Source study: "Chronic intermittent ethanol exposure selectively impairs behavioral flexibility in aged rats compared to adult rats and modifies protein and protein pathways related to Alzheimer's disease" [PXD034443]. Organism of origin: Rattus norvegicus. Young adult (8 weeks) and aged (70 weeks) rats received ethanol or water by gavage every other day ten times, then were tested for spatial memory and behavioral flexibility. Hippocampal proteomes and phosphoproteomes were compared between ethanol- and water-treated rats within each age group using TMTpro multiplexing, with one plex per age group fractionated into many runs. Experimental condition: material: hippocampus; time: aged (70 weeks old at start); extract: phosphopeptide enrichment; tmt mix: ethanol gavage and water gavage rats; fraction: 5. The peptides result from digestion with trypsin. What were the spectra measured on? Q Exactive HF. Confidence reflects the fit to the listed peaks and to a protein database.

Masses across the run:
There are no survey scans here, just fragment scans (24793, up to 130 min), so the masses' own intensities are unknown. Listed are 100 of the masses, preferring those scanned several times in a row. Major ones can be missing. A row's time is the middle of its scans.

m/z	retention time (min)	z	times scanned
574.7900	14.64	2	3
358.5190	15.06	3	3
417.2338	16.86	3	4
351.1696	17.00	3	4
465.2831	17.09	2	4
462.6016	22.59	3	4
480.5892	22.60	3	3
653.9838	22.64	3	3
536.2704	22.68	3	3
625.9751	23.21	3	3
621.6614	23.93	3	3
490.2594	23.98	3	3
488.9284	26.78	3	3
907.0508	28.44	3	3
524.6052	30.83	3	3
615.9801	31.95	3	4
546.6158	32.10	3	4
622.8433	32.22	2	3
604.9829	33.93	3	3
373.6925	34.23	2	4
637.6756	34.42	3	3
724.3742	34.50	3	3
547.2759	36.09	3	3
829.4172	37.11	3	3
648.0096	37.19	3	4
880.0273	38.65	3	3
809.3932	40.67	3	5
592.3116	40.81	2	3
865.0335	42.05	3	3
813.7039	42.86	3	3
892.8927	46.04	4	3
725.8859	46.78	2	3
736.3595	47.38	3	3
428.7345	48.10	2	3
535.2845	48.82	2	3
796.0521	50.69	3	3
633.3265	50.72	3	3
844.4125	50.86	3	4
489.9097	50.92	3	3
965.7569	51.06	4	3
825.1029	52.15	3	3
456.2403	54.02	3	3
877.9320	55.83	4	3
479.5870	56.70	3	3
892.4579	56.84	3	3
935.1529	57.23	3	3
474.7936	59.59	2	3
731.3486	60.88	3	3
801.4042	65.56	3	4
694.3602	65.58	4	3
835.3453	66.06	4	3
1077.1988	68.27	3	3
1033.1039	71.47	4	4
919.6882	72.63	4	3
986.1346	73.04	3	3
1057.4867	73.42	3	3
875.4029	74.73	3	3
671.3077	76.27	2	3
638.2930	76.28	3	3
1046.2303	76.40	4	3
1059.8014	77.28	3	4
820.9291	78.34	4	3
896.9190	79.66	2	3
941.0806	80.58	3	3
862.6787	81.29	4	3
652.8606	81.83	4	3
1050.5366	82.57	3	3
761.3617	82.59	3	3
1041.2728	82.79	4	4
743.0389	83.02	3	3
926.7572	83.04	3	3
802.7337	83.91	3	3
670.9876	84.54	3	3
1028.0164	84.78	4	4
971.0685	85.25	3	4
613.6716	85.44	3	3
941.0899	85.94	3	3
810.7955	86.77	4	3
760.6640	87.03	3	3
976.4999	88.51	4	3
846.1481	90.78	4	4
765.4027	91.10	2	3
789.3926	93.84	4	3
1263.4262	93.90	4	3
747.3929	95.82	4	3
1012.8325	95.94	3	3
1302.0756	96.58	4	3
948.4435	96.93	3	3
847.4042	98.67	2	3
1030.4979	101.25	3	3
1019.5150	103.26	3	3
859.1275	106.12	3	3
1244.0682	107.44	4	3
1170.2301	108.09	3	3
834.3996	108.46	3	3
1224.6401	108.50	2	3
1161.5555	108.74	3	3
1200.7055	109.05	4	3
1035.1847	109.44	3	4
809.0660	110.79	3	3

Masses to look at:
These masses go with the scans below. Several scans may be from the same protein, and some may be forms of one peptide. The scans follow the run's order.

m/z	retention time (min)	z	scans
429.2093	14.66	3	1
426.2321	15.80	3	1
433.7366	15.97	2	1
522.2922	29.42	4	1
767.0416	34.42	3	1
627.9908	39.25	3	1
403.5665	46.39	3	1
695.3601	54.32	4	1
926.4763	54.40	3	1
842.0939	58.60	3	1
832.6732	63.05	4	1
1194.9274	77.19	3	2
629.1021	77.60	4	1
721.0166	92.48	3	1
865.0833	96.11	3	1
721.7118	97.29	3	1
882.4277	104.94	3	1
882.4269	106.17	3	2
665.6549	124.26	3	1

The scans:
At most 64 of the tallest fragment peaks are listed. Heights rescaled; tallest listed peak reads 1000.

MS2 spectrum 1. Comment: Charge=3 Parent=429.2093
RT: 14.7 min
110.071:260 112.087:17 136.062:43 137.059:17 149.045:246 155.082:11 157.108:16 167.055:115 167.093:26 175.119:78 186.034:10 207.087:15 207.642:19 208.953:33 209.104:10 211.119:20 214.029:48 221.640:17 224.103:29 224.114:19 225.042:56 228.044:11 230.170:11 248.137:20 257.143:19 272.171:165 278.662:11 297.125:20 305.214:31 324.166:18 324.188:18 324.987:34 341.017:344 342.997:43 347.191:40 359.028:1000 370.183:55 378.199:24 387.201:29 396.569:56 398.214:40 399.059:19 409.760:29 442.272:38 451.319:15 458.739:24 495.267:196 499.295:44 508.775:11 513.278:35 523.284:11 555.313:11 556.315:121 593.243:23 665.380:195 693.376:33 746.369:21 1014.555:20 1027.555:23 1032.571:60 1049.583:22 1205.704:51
Ions assigned:
175.119 → y1
272.171 → y2
593.243 → y5
297.125 → y5++
442.272 → b1
221.640 → b1++
499.295 → b2
556.315 → b3
278.662 → b3++
693.376 → b4
347.191 → b4++
157.108 → y1-H2O
398.214 → y4-H3PO4
495.267 → y5-H3PO4
248.137 → y5-H3PO4++
746.369 → y8-H3PO4
458.739 → b7-H3PO4++
665.380 → a4
110.071 → immonium H
112.087 → immonium R-NH3
305.214 → whole tag
Peptide call: [+304.2071]-HGGHPGS[+79.9663]PR, probability 99%
Source protein: Proline-rich transmembrane protein 2 (Prrt2, D3ZFB6)

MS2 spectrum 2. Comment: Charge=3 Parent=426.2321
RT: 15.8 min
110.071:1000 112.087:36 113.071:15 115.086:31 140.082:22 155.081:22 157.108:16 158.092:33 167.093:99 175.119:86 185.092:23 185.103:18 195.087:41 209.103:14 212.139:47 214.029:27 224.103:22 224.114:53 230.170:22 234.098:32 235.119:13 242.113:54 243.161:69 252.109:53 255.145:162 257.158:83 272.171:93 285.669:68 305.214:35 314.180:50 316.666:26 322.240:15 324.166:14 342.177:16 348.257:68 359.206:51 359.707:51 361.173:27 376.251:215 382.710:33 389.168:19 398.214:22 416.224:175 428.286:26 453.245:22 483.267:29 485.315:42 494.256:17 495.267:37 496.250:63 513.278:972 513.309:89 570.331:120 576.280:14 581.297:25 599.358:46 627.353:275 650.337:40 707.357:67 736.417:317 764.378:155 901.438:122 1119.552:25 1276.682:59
Ions assigned:
175.119 → y1
272.171 → y2
359.206 → y3
416.224 → y4
513.278 → y5
650.337 → y6
707.357 → y7
764.378 → y8
901.438 → y9
376.251 → b1
513.309 → b2
257.158 → b2++
570.331 → b3
285.669 → b3++
627.353 → b4
314.180 → b4++
382.710 → b5++
157.108 → y1-H2O
158.092 → y1-NH3
255.145 → y2-NH3
342.177 → y3-NH3
398.214 → y4-H2O
495.267 → y5-H2O
496.250 → y5-NH3
316.666 → y6-H2O++
494.256 → b8-H2O++
348.257 → a1
485.315 → a2
599.358 → a4
1276.682 → prec
155.081 → int PG
167.093 → int HG-CO
185.092 → int SP
195.087 → int HG
224.103 → int PGS-H2O
235.119 → int HP
242.113 → int PGS
252.109 → int HGG
389.168 → int HGGH
110.071 → immonium H
112.087 → immonium R-NH3
305.214 → whole tag
Peptide call: [+304.2071]-AHGGHPGSPR, probability 99%
Source protein: Proline-rich transmembrane protein 2 (Prrt2, D3ZFB6)

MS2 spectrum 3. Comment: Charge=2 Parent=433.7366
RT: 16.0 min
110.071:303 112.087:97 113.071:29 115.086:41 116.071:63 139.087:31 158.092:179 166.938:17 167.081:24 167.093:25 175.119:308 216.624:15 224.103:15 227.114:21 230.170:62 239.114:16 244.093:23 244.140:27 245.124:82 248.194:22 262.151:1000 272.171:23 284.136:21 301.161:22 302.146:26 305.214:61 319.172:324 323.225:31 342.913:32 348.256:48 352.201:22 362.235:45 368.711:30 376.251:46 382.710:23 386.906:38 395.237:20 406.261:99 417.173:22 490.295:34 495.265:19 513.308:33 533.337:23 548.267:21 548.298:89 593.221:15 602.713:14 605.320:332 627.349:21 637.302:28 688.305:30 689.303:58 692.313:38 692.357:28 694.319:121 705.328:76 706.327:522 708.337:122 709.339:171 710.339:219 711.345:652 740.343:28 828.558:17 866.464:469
Ions assigned: -
Peptide call: not identified

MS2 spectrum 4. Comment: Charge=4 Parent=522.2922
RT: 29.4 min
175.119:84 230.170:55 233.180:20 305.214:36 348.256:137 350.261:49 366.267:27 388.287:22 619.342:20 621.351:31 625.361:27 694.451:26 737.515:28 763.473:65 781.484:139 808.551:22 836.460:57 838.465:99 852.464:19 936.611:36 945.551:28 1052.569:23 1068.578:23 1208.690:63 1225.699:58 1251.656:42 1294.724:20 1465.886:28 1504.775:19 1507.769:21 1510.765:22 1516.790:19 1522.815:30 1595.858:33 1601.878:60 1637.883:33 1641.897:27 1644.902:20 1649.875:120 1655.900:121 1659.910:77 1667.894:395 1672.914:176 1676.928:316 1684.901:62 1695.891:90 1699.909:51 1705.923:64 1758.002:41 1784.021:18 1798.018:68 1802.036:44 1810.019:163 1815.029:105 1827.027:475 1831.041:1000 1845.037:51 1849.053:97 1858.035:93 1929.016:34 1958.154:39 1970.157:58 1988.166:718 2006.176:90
Ions assigned:
175.119 → y1
694.451 → y3
781.484 → y4
737.515 → b1
808.551 → b2
936.611 → b3
763.473 → y4-H2O
1052.569 → y7-H3PO4
1251.656 → y9-H3PO4
1294.724 → b7-H3PO4
305.214 → whole tag
Peptide call: [+304.2071]-K[+304.2071]AQS[+79.9663]SDSSK[+304.2071]R, probability 45% / [+304.2071]-K[+304.2071]AQSS[+79.9663]DSSK[+304.2071]R, probability 40% / [+304.2071]-K[+304.2071]AQSSDS[+79.9663]SK[+304.2071]R, probability 5%
Source protein: Vacuolar protein sorting-associated protein 51 homolog (Vps51, A6HZC7)

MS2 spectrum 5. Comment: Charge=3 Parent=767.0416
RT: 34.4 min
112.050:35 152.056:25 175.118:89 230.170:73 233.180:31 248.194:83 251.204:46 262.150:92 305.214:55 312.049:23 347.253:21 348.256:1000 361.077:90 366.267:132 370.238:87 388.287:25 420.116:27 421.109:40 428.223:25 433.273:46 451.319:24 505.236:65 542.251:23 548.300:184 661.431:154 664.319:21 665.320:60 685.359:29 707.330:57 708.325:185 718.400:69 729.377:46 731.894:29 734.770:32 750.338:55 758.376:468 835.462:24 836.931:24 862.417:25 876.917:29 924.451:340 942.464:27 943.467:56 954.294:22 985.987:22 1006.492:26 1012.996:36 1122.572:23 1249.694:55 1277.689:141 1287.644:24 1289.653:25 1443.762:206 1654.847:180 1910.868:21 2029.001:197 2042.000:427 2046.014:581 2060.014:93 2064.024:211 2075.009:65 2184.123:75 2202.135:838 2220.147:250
Ions assigned:
175.118 → y1
262.150 → y2
505.236 → y4
758.376 → y7
433.273 → b1
548.300 → b2
685.359 → b3
1277.689 → b5
924.451 → y9-H3PO4
1443.762 → b7-H3PO4
1249.694 → a5
305.214 → whole tag
Peptide call: [+304.2071]-QDHC[+57.0215]K[+304.2071]PS[+79.9663]PGVNESR, probability 99%
Source protein: N-terminal EF-hand calcium-binding protein 2 (Necab2, F1LQY6)

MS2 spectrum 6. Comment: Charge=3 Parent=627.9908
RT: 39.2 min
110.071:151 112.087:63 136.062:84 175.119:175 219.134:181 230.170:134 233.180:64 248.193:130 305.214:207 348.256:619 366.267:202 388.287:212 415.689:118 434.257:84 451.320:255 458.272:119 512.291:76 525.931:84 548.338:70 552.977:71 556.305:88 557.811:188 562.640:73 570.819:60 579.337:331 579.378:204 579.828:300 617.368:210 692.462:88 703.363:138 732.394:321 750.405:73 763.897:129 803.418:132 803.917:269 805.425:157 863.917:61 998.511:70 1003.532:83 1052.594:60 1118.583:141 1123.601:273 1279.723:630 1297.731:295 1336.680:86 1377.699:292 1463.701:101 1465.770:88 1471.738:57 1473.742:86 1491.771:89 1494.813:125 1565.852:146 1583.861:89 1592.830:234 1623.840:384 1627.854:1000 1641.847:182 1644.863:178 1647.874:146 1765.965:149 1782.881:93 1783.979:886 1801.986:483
Ions assigned:
219.134 → y2
1052.594 → y7
415.689 → b4++
1377.699 → b6
617.368 → b3-H3PO4
732.394 → b4-H3PO4
1279.723 → b6-H3PO4
1494.813 → b8-H3PO4
1565.852 → b9-H3PO4
112.087 → immonium R-NH3
305.214 → whole tag
Peptide call: [+304.2071]-RSS[+79.9663]DK[+304.2071]DSQATV, probability 80% / [+304.2071]-RS[+79.9663]SDK[+304.2071]DSQATV, probability 15%
Source protein: Solute carrier family 23 member 2 (Slc23a2, Q9WTW8)

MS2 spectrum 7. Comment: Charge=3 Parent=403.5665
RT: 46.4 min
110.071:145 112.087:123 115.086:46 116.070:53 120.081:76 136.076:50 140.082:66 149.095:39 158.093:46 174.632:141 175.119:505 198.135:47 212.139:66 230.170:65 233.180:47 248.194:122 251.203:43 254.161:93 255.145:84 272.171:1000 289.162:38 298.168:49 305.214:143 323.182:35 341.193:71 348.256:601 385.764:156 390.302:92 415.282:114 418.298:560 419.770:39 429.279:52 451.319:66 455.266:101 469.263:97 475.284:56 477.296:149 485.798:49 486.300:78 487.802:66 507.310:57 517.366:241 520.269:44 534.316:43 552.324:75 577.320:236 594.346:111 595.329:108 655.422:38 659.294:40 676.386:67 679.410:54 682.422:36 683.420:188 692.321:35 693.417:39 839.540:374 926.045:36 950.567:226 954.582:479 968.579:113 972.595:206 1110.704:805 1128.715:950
Ions assigned:
175.119 → y1
272.171 → y2
692.321 → y5
418.298 → b1
517.366 → b2
385.764 → b4++
469.263 → b5++
158.093 → y1-NH3
254.161 → y2-H2O
255.145 → y2-NH3
341.193 → y3-H3PO4
594.346 → y5-H3PO4
693.417 → y6-H3PO4
839.540 → b5-H3PO4
390.302 → a1
112.087 → immonium R-NH3
305.214 → whole tag
Peptide call: [+304.2071]-LVPRS[+79.9663]PR, probability 99%
Source protein: Dual specificity protein phosphatase 15 (Dusp15, B4F7B7)

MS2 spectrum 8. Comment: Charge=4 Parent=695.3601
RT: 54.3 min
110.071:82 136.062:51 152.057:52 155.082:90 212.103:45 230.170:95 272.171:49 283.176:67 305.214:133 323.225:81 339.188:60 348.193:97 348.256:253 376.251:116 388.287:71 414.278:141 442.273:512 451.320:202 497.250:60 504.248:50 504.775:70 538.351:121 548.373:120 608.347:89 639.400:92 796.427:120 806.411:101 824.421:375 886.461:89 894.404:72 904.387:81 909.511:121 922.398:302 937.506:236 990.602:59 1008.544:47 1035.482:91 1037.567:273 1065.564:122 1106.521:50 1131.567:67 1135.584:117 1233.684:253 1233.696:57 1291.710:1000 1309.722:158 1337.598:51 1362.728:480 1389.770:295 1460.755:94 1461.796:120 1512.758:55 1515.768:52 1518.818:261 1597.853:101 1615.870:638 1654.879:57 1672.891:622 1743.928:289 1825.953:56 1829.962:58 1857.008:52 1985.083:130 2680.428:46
Ions assigned:
272.171 → y2
990.602 → y6
1233.684 → y9
1362.728 → y10
1461.796 → y11
1518.818 → y12
1615.870 → y13
1672.891 → y14
1743.928 → y15
1857.008 → y16
442.273 → b1
922.398 → b5
1035.482 → b6
1106.521 → b7
1597.853 → y13-H2O
1654.879 → y14-H2O
608.347 → b3-H3PO4
348.193 → b4-H3PO4++
824.421 → b5-H3PO4
904.387 → b5-H2O
937.506 → b6-H3PO4
1008.544 → b7-H3PO4
504.775 → b7-H3PO4++
1065.564 → b8-H3PO4
414.278 → a1
894.404 → a5
155.082 → int GP
212.103 → int GPG
110.071 → immonium H
305.214 → whole tag
Peptide call: [+304.2071]-HPS[+79.9663]SQ[+0.9840]LAGPGVEGGEGTQK[+304.2071]PR, probability 90%
Source protein: Proline-rich transmembrane protein 2 (Prrt2, D3ZFB6)

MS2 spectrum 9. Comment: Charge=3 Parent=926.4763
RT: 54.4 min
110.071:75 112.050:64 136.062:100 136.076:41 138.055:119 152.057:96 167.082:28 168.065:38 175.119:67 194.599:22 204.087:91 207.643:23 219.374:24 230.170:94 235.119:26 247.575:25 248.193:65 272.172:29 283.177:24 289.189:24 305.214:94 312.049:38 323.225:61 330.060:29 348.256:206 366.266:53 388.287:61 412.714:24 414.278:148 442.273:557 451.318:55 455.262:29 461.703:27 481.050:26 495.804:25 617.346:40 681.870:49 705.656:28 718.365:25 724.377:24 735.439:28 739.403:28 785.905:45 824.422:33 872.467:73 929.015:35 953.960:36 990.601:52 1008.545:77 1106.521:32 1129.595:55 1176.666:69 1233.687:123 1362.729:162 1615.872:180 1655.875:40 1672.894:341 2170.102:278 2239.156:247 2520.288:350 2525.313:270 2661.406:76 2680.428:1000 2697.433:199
Compared with scan 8, this peptide measures about 1.00 Da lighter. Shared peaks include that scan's b1, y2, y6, y9, y10, y13 and y14.
Ions assigned:
175.119 → y1
272.172 → y2
990.601 → y6
495.804 → y6++
1176.666 → y8
1233.687 → y9
617.346 → y9++
1362.729 → y10
681.870 → y10++
1615.872 → y13
1672.894 → y14
872.467 → y15++
929.015 → y16++
442.273 → b1
1655.875 → y14-NH3
414.278 → a1
110.071 → immonium H
305.214 → whole tag
Peptide call: [+304.2071]-HPS[+79.9663]SQLAGPGVEGGEGTQK[+304.2071]PR, probability 50% / [+304.2071]-HPSS[+79.9663]QLAGPGVEGGEGTQK[+304.2071]PR, probability 50%
Source protein: Proline-rich transmembrane protein 2 (Prrt2, D3ZFB6)

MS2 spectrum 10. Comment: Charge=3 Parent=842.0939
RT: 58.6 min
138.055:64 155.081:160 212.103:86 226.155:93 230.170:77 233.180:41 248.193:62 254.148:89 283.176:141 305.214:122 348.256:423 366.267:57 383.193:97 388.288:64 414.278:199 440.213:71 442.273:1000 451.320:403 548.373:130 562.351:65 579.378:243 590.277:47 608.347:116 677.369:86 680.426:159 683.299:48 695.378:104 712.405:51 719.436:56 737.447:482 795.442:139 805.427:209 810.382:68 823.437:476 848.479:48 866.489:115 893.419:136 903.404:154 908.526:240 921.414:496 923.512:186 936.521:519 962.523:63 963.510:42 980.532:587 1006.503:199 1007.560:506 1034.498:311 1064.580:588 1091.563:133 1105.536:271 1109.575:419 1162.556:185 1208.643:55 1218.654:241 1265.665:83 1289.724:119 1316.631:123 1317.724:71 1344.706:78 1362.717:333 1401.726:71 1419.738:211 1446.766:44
Ions assigned:
451.320 → y1
579.378 → y2
680.426 → y3
737.447 → y4
866.489 → y5
923.512 → y6
980.532 → y7
1109.575 → y8
1208.643 → y9
1265.665 → y10
1362.717 → y11
1419.738 → y12
442.273 → b1
921.414 → b5
1034.498 → b6
1105.536 → b7
1162.556 → b8
1316.631 → b10
562.351 → y2-NH3
719.436 → y4-H2O
848.479 → y5-H2O
962.523 → y7-H2O
963.510 → y7-NH3
1091.563 → y8-H2O
1344.706 → y11-H2O
1401.726 → y12-H2O
608.347 → b3-H3PO4
695.378 → b4-H3PO4
823.437 → b5-H3PO4
903.404 → b5-H2O
936.521 → b6-H3PO4
1007.560 → b7-H3PO4
1064.580 → b8-H3PO4
1218.654 → b10-H3PO4
1317.724 → b11-H3PO4
1446.766 → b12-H3PO4
414.278 → a1
893.419 → a5
1006.503 → a6
155.081 → int GP
212.103 → int GPG
254.148 → int PGV
383.193 → int PGVE
440.213 → int PGVEG
305.214 → whole tag
Peptide call: [+304.2071]-HPS[+79.9663]SQLAGPGVEGGEGTQK[+304.2071], probability 85% / [+304.2071]-HPSS[+79.9663]QLAGPGVEGGEGTQK[+304.2071], probability 15%
Source protein: Proline-rich transmembrane protein 2 (Prrt2, D3ZFB6)

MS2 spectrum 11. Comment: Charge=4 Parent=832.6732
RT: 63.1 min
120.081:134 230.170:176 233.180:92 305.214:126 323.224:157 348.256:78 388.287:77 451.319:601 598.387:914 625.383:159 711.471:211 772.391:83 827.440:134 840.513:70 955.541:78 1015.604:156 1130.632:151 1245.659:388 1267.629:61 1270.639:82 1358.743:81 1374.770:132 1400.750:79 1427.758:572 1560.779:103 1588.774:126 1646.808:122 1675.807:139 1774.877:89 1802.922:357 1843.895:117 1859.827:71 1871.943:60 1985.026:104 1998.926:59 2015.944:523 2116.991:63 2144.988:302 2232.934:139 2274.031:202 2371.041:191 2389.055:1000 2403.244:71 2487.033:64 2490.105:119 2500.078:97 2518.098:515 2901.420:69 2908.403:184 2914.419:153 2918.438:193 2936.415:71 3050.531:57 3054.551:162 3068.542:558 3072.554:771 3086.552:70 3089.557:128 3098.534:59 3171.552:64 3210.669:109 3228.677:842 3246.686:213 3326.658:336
Ions assigned:
451.319 → y1
625.383 → y3
827.440 → y5
1374.770 → y7
1802.922 → y11
1015.604 → b3
1130.632 → b4
1245.659 → b5
1358.743 → b6
1871.943 → y12-H3PO4
1985.026 → y13-H3PO4
1427.758 → b7-H3PO4
2403.244 → b13-H3PO4
305.214 → whole tag
Peptide call: [+304.2071]-K[+304.2071]YDDDIS[+79.9663]PSEDK[+304.2071]DSDSSK[+304.2071], probability 98%
Source protein: Kinesin light chain 1 (Klc1, P37285)

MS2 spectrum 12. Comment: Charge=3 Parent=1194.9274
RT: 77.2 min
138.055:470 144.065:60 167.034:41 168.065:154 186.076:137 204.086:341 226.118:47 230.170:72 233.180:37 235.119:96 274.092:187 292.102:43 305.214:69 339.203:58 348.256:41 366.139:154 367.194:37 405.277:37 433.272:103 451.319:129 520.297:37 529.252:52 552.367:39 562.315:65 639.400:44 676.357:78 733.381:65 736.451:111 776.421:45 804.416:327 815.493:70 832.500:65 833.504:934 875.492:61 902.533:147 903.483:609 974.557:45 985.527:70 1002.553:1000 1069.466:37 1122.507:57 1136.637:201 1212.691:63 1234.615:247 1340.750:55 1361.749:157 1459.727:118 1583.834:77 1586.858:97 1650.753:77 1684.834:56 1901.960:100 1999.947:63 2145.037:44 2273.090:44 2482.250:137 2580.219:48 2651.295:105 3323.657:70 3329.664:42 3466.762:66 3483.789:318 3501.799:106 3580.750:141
Ions assigned:
451.319 → y1
552.367 → y2
639.400 → y3
736.451 → y4
833.504 → y5
1234.615 → y8
1459.727 → y10
1684.834 → y13
1999.947 → y16
433.272 → b1
562.315 → b2
676.357 → b3
733.381 → b4
804.416 → b5
903.483 → b6
1002.553 → b7
1212.691 → b9
1340.750 → b10
1583.834 → b13
815.493 → y5-H2O
902.533 → y6-H3PO4
520.297 → y7-H3PO4++
1136.637 → y8-H3PO4
1361.749 → y10-H3PO4
1586.858 → y13-H3PO4
1901.960 → y16-H3PO4
2145.037 → y19-H3PO4
2273.090 → y20-H3PO4
985.527 → b7-NH3
405.277 → a1
776.421 → a5
875.492 → a6
974.557 → a7
226.118 → int PQ
235.119 → int PH
339.203 → int PLQ
305.214 → whole tag
Peptide call: [+304.2071]-QENGAVVPLQAGDGEEGPAPQPHS[+79.9663]PPSTK[+304.2071], probability 99%
Source protein: Proline-rich transmembrane protein 2 (Prrt2, D3ZFB6)

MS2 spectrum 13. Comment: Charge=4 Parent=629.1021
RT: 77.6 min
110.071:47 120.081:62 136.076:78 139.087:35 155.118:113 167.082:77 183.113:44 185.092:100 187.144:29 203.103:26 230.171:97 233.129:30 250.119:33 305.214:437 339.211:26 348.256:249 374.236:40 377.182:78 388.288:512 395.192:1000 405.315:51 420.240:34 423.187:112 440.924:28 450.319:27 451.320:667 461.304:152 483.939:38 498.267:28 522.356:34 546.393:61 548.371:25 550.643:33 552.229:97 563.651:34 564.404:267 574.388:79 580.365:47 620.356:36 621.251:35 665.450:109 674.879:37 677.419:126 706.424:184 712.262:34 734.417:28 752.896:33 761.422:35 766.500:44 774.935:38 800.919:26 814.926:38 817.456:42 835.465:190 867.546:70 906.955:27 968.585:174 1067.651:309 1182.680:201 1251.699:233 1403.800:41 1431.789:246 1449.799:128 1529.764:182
Ions assigned:
451.320 → y1
564.404 → y2
665.450 → y3
766.500 → y4
867.546 → y5
968.585 → b3
1067.651 → b4
1182.680 → b5
546.393 → y2-H2O
1251.699 → b6-H3PO4
674.879 → b7-H3PO4++
1449.799 → b8-H3PO4
1529.764 → b8-H2O
774.935 → b9-H3PO4++
814.926 → b9-H2O++
348.256 → a1
305.214 → whole tag
Peptide call: [+304.2071]-AC[+57.0215]K[+304.2071]VDS[+79.9663]PTVTTTLK[+304.2071], probability 80% / [+304.2071]-AC[+57.0215]K[+304.2071]VDSPT[+79.9663]VTTTLK[+304.2071], probability 15%
Source protein: Kinesin light chain 1 (Klc1, P37285)

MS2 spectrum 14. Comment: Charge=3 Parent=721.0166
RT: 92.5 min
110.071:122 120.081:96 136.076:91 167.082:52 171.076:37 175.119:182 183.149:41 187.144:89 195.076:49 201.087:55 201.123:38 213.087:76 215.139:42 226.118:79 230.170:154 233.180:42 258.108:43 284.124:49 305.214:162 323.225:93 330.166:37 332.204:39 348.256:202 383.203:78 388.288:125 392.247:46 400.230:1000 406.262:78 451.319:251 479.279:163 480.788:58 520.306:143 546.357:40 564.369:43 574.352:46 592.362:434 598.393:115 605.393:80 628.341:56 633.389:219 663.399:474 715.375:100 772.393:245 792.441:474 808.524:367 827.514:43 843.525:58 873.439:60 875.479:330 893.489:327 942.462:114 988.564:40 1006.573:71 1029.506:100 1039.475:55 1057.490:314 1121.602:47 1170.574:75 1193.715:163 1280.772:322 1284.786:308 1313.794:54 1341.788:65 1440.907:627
Ions assigned:
175.119 → y1
400.230 → y3
628.341 → y5
715.375 → y6
772.393 → y7
873.439 → y8
392.247 → b1
479.279 → b2
592.362 → b3
663.399 → b4
792.441 → b5
893.489 → b6
1006.573 → b7
1121.602 → b8
383.203 → y3-NH3
942.462 → y9-H3PO4
1057.490 → y10-H3PO4
1170.574 → y11-H3PO4
574.352 → b3-H2O
875.479 → b6-H2O
988.564 → b7-H2O
564.369 → a3
187.144 → int TL-CO
201.087 → int AE
201.123 → int SL
213.087 → int DP
215.139 → int TL
226.118 → int PQ
330.166 → int TLD
305.214 → whole tag
Peptide call: [+304.2071]-SSLAETLDS[+79.9663]TGSLDPQR, probability 95%
Source protein: Solute carrier family 23 member 2 (Slc23a2, Q9WTW8)

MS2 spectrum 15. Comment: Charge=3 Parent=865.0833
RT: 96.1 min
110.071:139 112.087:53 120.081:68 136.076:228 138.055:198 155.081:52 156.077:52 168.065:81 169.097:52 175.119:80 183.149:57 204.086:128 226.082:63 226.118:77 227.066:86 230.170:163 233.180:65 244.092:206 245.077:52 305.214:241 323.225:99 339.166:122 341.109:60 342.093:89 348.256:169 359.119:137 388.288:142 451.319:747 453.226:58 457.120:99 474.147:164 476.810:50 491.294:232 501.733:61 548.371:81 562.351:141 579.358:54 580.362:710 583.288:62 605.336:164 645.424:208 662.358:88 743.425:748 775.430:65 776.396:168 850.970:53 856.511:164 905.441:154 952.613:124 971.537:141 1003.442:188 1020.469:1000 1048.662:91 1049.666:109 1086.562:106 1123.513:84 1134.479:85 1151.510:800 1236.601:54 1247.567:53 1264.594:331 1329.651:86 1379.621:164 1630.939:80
Ions assigned:
451.319 → y1
580.362 → y2
743.425 → y3
856.511 → y4
971.537 → y5
1086.562 → y6
1329.651 → y8
491.294 → b1
605.336 → b2
662.358 → b3
776.396 → b4
905.441 → b5
1020.469 → b6
1151.510 → b7
1264.594 → b8
1379.621 → b9
562.351 → y2-H2O
1003.442 → b6-NH3
1134.479 → b7-NH3
1247.567 → b8-NH3
1123.513 → a7
1236.601 → a8
226.082 → int NE-H2O
227.066 → int ED-H2O
244.092 → int NE
245.077 → int ED
341.109 → int NED-H2O
359.119 → int NED
474.147 → int DQDD
136.076 → immonium Y
305.214 → whole tag
Peptide call: [+304.2071]-WNGNEDMIDQDDLYEK[+304.2071], probability 99%
Source protein: Prenylcysteine oxidase 1 (Pcyox1, Q99ML5)

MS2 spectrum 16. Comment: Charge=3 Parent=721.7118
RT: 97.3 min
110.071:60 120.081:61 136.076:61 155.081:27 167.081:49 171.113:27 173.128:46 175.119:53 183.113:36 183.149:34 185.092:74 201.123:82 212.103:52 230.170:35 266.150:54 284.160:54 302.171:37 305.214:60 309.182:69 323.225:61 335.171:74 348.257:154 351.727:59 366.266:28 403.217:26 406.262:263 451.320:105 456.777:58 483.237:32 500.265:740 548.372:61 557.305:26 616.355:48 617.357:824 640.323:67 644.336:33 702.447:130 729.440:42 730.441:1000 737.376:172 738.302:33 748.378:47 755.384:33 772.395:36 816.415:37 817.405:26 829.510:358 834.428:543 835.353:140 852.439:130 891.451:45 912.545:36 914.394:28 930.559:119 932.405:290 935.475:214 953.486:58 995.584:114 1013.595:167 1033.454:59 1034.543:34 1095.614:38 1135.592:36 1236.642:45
Ions assigned:
175.119 → y1
403.217 → y3
500.265 → y4
738.302 → y6
835.353 → y7
932.405 → y8
1033.454 → y9
406.262 → b1
617.357 → b3
730.441 → b4
829.510 → b5
930.559 → b6
483.237 → y4-NH3
640.323 → y6-H3PO4
737.376 → y7-H3PO4
834.428 → y8-H3PO4
914.394 → y8-H2O
935.475 → y9-H3PO4
1034.543 → y10-H3PO4
1135.592 → y11-H3PO4
1236.642 → y12-H3PO4
912.545 → b6-H2O
1013.595 → b7-H2O
702.447 → a4
155.081 → int PG
173.128 → int VT-CO
183.113 → int VT-H2O
201.123 → int VT
212.103 → int PN
284.160 → int VTT-H2O
302.171 → int VTT
305.214 → whole tag
Peptide call: [+304.2071]-TPNIVTTVTPPGT[+79.9663]PPMR, probability 99%
Source protein: Kinase suppressor of ras 2 (Ksr2, M0RBD3)

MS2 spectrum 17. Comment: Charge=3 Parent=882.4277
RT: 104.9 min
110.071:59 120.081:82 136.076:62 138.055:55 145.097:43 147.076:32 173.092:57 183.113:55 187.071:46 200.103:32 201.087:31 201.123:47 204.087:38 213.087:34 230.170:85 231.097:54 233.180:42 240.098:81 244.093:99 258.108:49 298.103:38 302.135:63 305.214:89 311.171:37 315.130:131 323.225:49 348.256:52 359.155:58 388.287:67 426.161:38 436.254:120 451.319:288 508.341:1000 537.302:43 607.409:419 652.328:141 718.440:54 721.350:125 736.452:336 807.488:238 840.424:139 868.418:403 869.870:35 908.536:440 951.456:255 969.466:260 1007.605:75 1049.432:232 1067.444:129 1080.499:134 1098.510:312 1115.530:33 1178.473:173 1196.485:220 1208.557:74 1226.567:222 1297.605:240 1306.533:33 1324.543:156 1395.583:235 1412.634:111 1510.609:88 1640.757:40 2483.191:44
Ions assigned:
451.319 → y1
508.341 → y2
607.409 → y3
736.452 → y4
807.488 → y5
908.536 → y6
1007.605 → y7
436.254 → b1
537.302 → b2
652.328 → b3
1067.444 → b6
1196.485 → b7
1324.543 → b8
1395.583 → b9
1510.609 → b10
718.440 → y4-H2O
721.350 → b4-H3PO4
868.418 → b5-H3PO4
969.466 → b6-H3PO4
1049.432 → b6-H2O
1098.510 → b7-H3PO4
1178.473 → b7-H2O
1226.567 → b8-H3PO4
1306.533 → b8-H2O
1297.605 → b9-H3PO4
1412.634 → b10-H3PO4
145.097 → int TA-CO
173.092 → int TA
183.113 → int VT-H2O
187.071 → int AD
200.103 → int QA
201.087 → int AE
201.123 → int VT
213.087 → int TE-H2O
231.097 → int TE
240.098 → int EQ-H2O
244.093 → int DQ
258.108 → int EQ
302.135 → int TAE
315.130 → int QAD
359.155 → int TEQ
120.081 → immonium F
305.214 → whole tag
Peptide call: [+304.2071]-MTDS[+79.9663]FTEQADQVTAEVGK[+304.2071], probability 99%
Source protein: Dihydropteridine reductase (Qdpr, P11348)

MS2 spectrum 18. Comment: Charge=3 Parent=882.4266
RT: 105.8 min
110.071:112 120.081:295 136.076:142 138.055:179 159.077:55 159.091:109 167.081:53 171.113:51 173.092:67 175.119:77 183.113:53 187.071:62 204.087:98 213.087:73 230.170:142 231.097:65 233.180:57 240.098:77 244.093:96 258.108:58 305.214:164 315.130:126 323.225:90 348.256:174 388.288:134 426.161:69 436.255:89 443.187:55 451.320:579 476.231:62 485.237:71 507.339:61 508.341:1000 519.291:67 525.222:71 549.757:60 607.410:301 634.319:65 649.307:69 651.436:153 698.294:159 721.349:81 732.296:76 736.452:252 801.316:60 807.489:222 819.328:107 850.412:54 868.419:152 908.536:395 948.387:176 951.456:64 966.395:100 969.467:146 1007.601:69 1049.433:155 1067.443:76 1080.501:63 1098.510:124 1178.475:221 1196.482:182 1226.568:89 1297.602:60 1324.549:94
The same precursor as scan 17. A modification may sit on another residue here, which would move the fragments between the two sites. Recurring here: that scan's b8, y1, y2, y3, y4, y5, y6 and y7.
Ions assigned:
451.320 → y1
508.341 → y2
607.410 → y3
736.452 → y4
807.489 → y5
908.536 → y6
1007.601 → y7
436.255 → b1
732.296 → b3
819.328 → b4
966.395 → b5
1067.443 → b6
1196.482 → b7
1324.549 → b8
519.291 → b2-H3PO4
634.319 → b3-H3PO4
721.349 → b4-H3PO4
801.316 → b4-H2O
868.419 → b5-H3PO4
948.387 → b5-H2O
969.467 → b6-H3PO4
1049.433 → b6-H2O
1098.510 → b7-H3PO4
1178.475 → b7-H2O
1226.568 → b8-H3PO4
1297.602 → b9-H3PO4
159.077 → int AD-CO
173.092 → int TA
187.071 → int AD
213.087 → int TE-H2O
231.097 → int TE
240.098 → int EQ-H2O
244.093 → int DQ
258.108 → int EQ
315.130 → int QAD
443.187 → int QADQ
120.081 → immonium F
305.214 → whole tag
Peptide call: [+304.2071]-MT[+79.9663]DSFTEQADQVTAEVGK[+304.2071], probability 99%
Source protein: Dihydropteridine reductase (Qdpr, P11348)

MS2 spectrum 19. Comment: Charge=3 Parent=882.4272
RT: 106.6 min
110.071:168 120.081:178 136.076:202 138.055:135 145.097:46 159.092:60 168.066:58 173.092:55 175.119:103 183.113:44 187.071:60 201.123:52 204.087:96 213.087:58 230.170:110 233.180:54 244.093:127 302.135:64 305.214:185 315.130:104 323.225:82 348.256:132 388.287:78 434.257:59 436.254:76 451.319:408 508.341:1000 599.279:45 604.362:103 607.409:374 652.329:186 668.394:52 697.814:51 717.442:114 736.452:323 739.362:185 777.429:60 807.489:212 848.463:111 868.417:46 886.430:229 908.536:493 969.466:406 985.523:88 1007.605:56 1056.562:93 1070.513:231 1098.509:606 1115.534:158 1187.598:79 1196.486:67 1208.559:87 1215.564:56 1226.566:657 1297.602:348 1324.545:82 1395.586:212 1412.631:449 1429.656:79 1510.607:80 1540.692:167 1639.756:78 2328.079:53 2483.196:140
Same precursor as scan 17, but 2 min later. A modification may sit on another residue here, which would move the fragments between the two sites. Recurring here: that scan's b10, y1, y2, y3, y4, y5, y6 and y7.
Ions assigned:
451.319 → y1
508.341 → y2
607.409 → y3
736.452 → y4
807.489 → y5
908.536 → y6
1007.605 → y7
436.254 → b1
652.329 → b3
739.362 → b4
886.430 → b5
1196.486 → b7
1324.545 → b8
1395.586 → b9
1510.607 → b10
868.417 → b5-H2O
969.466 → b6-H3PO4
1098.509 → b7-H3PO4
1226.566 → b8-H3PO4
1297.602 → b9-H3PO4
1412.631 → b10-H3PO4
1540.692 → b11-H3PO4
1639.756 → b12-H3PO4
145.097 → int TA-CO
173.092 → int TA
183.113 → int VT-H2O
187.071 → int AD
201.123 → int VT
244.093 → int DQ
302.135 → int TAE
315.130 → int QAD
120.081 → immonium F
305.214 → whole tag
Peptide call: [+304.2071]-MTDSFT[+79.9663]EQADQVTAEVGK[+304.2071], probability 99%
Source protein: Dihydropteridine reductase (Qdpr, P11348)

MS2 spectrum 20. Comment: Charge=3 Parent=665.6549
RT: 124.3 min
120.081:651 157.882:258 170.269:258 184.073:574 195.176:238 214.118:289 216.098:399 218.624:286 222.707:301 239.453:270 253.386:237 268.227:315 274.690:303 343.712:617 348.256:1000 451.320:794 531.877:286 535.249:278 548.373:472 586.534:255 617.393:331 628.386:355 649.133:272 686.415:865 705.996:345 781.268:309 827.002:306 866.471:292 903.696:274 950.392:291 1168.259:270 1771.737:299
Ions assigned: -
Peptide call: not identified

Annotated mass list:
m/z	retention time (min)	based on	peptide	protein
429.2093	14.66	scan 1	[+304.2071]-HGGHPGS[+79.9663]PR	Prrt2
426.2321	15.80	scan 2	[+304.2071]-AHGGHPGSPR	Prrt2
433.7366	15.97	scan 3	not assigned	-
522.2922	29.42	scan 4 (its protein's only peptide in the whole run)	[+304.2071]-K[+304.2071]AQS[+79.9663]SDSSK[+304.2071]R (site uncertain)	Vps51 (rests on one peptide)
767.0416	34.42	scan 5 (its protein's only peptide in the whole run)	[+304.2071]-QDHC[+57.0215]K[+304.2071]PS[+79.9663]PGVNESR	Necab2 (rests on one peptide)
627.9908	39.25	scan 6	[+304.2071]-RSS[+79.9663]DK[+304.2071]DSQATV (site uncertain)	Slc23a2
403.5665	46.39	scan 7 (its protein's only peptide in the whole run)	[+304.2071]-LVPRS[+79.9663]PR	Dusp15 (rests on one peptide)
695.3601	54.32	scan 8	[+304.2071]-HPS[+79.9663]SQ[+0.9840]LAGPGVEGGEGTQK[+304.2071]PR	Prrt2
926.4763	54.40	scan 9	[+304.2071]-HPS[+79.9663]SQLAGPGVEGGEGTQK[+304.2071]PR (site uncertain)	Prrt2
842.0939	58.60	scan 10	[+304.2071]-HPS[+79.9663]SQLAGPGVEGGEGTQK[+304.2071] (site uncertain)	Prrt2
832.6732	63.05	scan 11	[+304.2071]-K[+304.2071]YDDDIS[+79.9663]PSEDK[+304.2071]DSDSSK[+304.2071]	Klc1
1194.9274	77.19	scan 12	[+304.2071]-QENGAVVPLQAGDGEEGPAPQPHS[+79.9663]PPSTK[+304.2071]	Prrt2
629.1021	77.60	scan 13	[+304.2071]-AC[+57.0215]K[+304.2071]VDS[+79.9663]PTVTTTLK[+304.2071] (site uncertain)	Klc1
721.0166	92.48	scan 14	[+304.2071]-SSLAETLDS[+79.9663]TGSLDPQR	Slc23a2
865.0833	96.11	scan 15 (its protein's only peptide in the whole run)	[+304.2071]-WNGNEDMIDQDDLYEK[+304.2071]	Pcyox1 (rests on one peptide)
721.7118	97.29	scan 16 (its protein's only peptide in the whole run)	[+304.2071]-TPNIVTTVTPPGT[+79.9663]PPMR	Ksr2 (rests on one peptide)
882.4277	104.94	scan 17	[+304.2071]-MTDS[+79.9663]FTEQADQVTAEVGK[+304.2071]	Qdpr
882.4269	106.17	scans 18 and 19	[+304.2071]-MTDSFT[+79.9663]EQADQVTAEVGK[+304.2071]	Qdpr
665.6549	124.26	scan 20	not assigned	-

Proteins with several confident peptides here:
- Scans 1, 2, 8, 9, 10 and 12: 5 peptides of Proline-rich transmembrane protein 2 (Prrt2, D3ZFB6). These scans cover residues 183-211, 235-244 and 250-270 of its 344 residues.
- Scans 6 and 14: 2 peptides of Solute carrier family 23 member 2 (Slc23a2, Q9WTW8). These scans cover residues 69-85 and 637-647 of its 647 residues.
- Scans 11 and 13: 2 peptides of Kinesin light chain 1 (Klc1, P37285). These scans cover residues 156-173 and 455-468 of its 560 residues.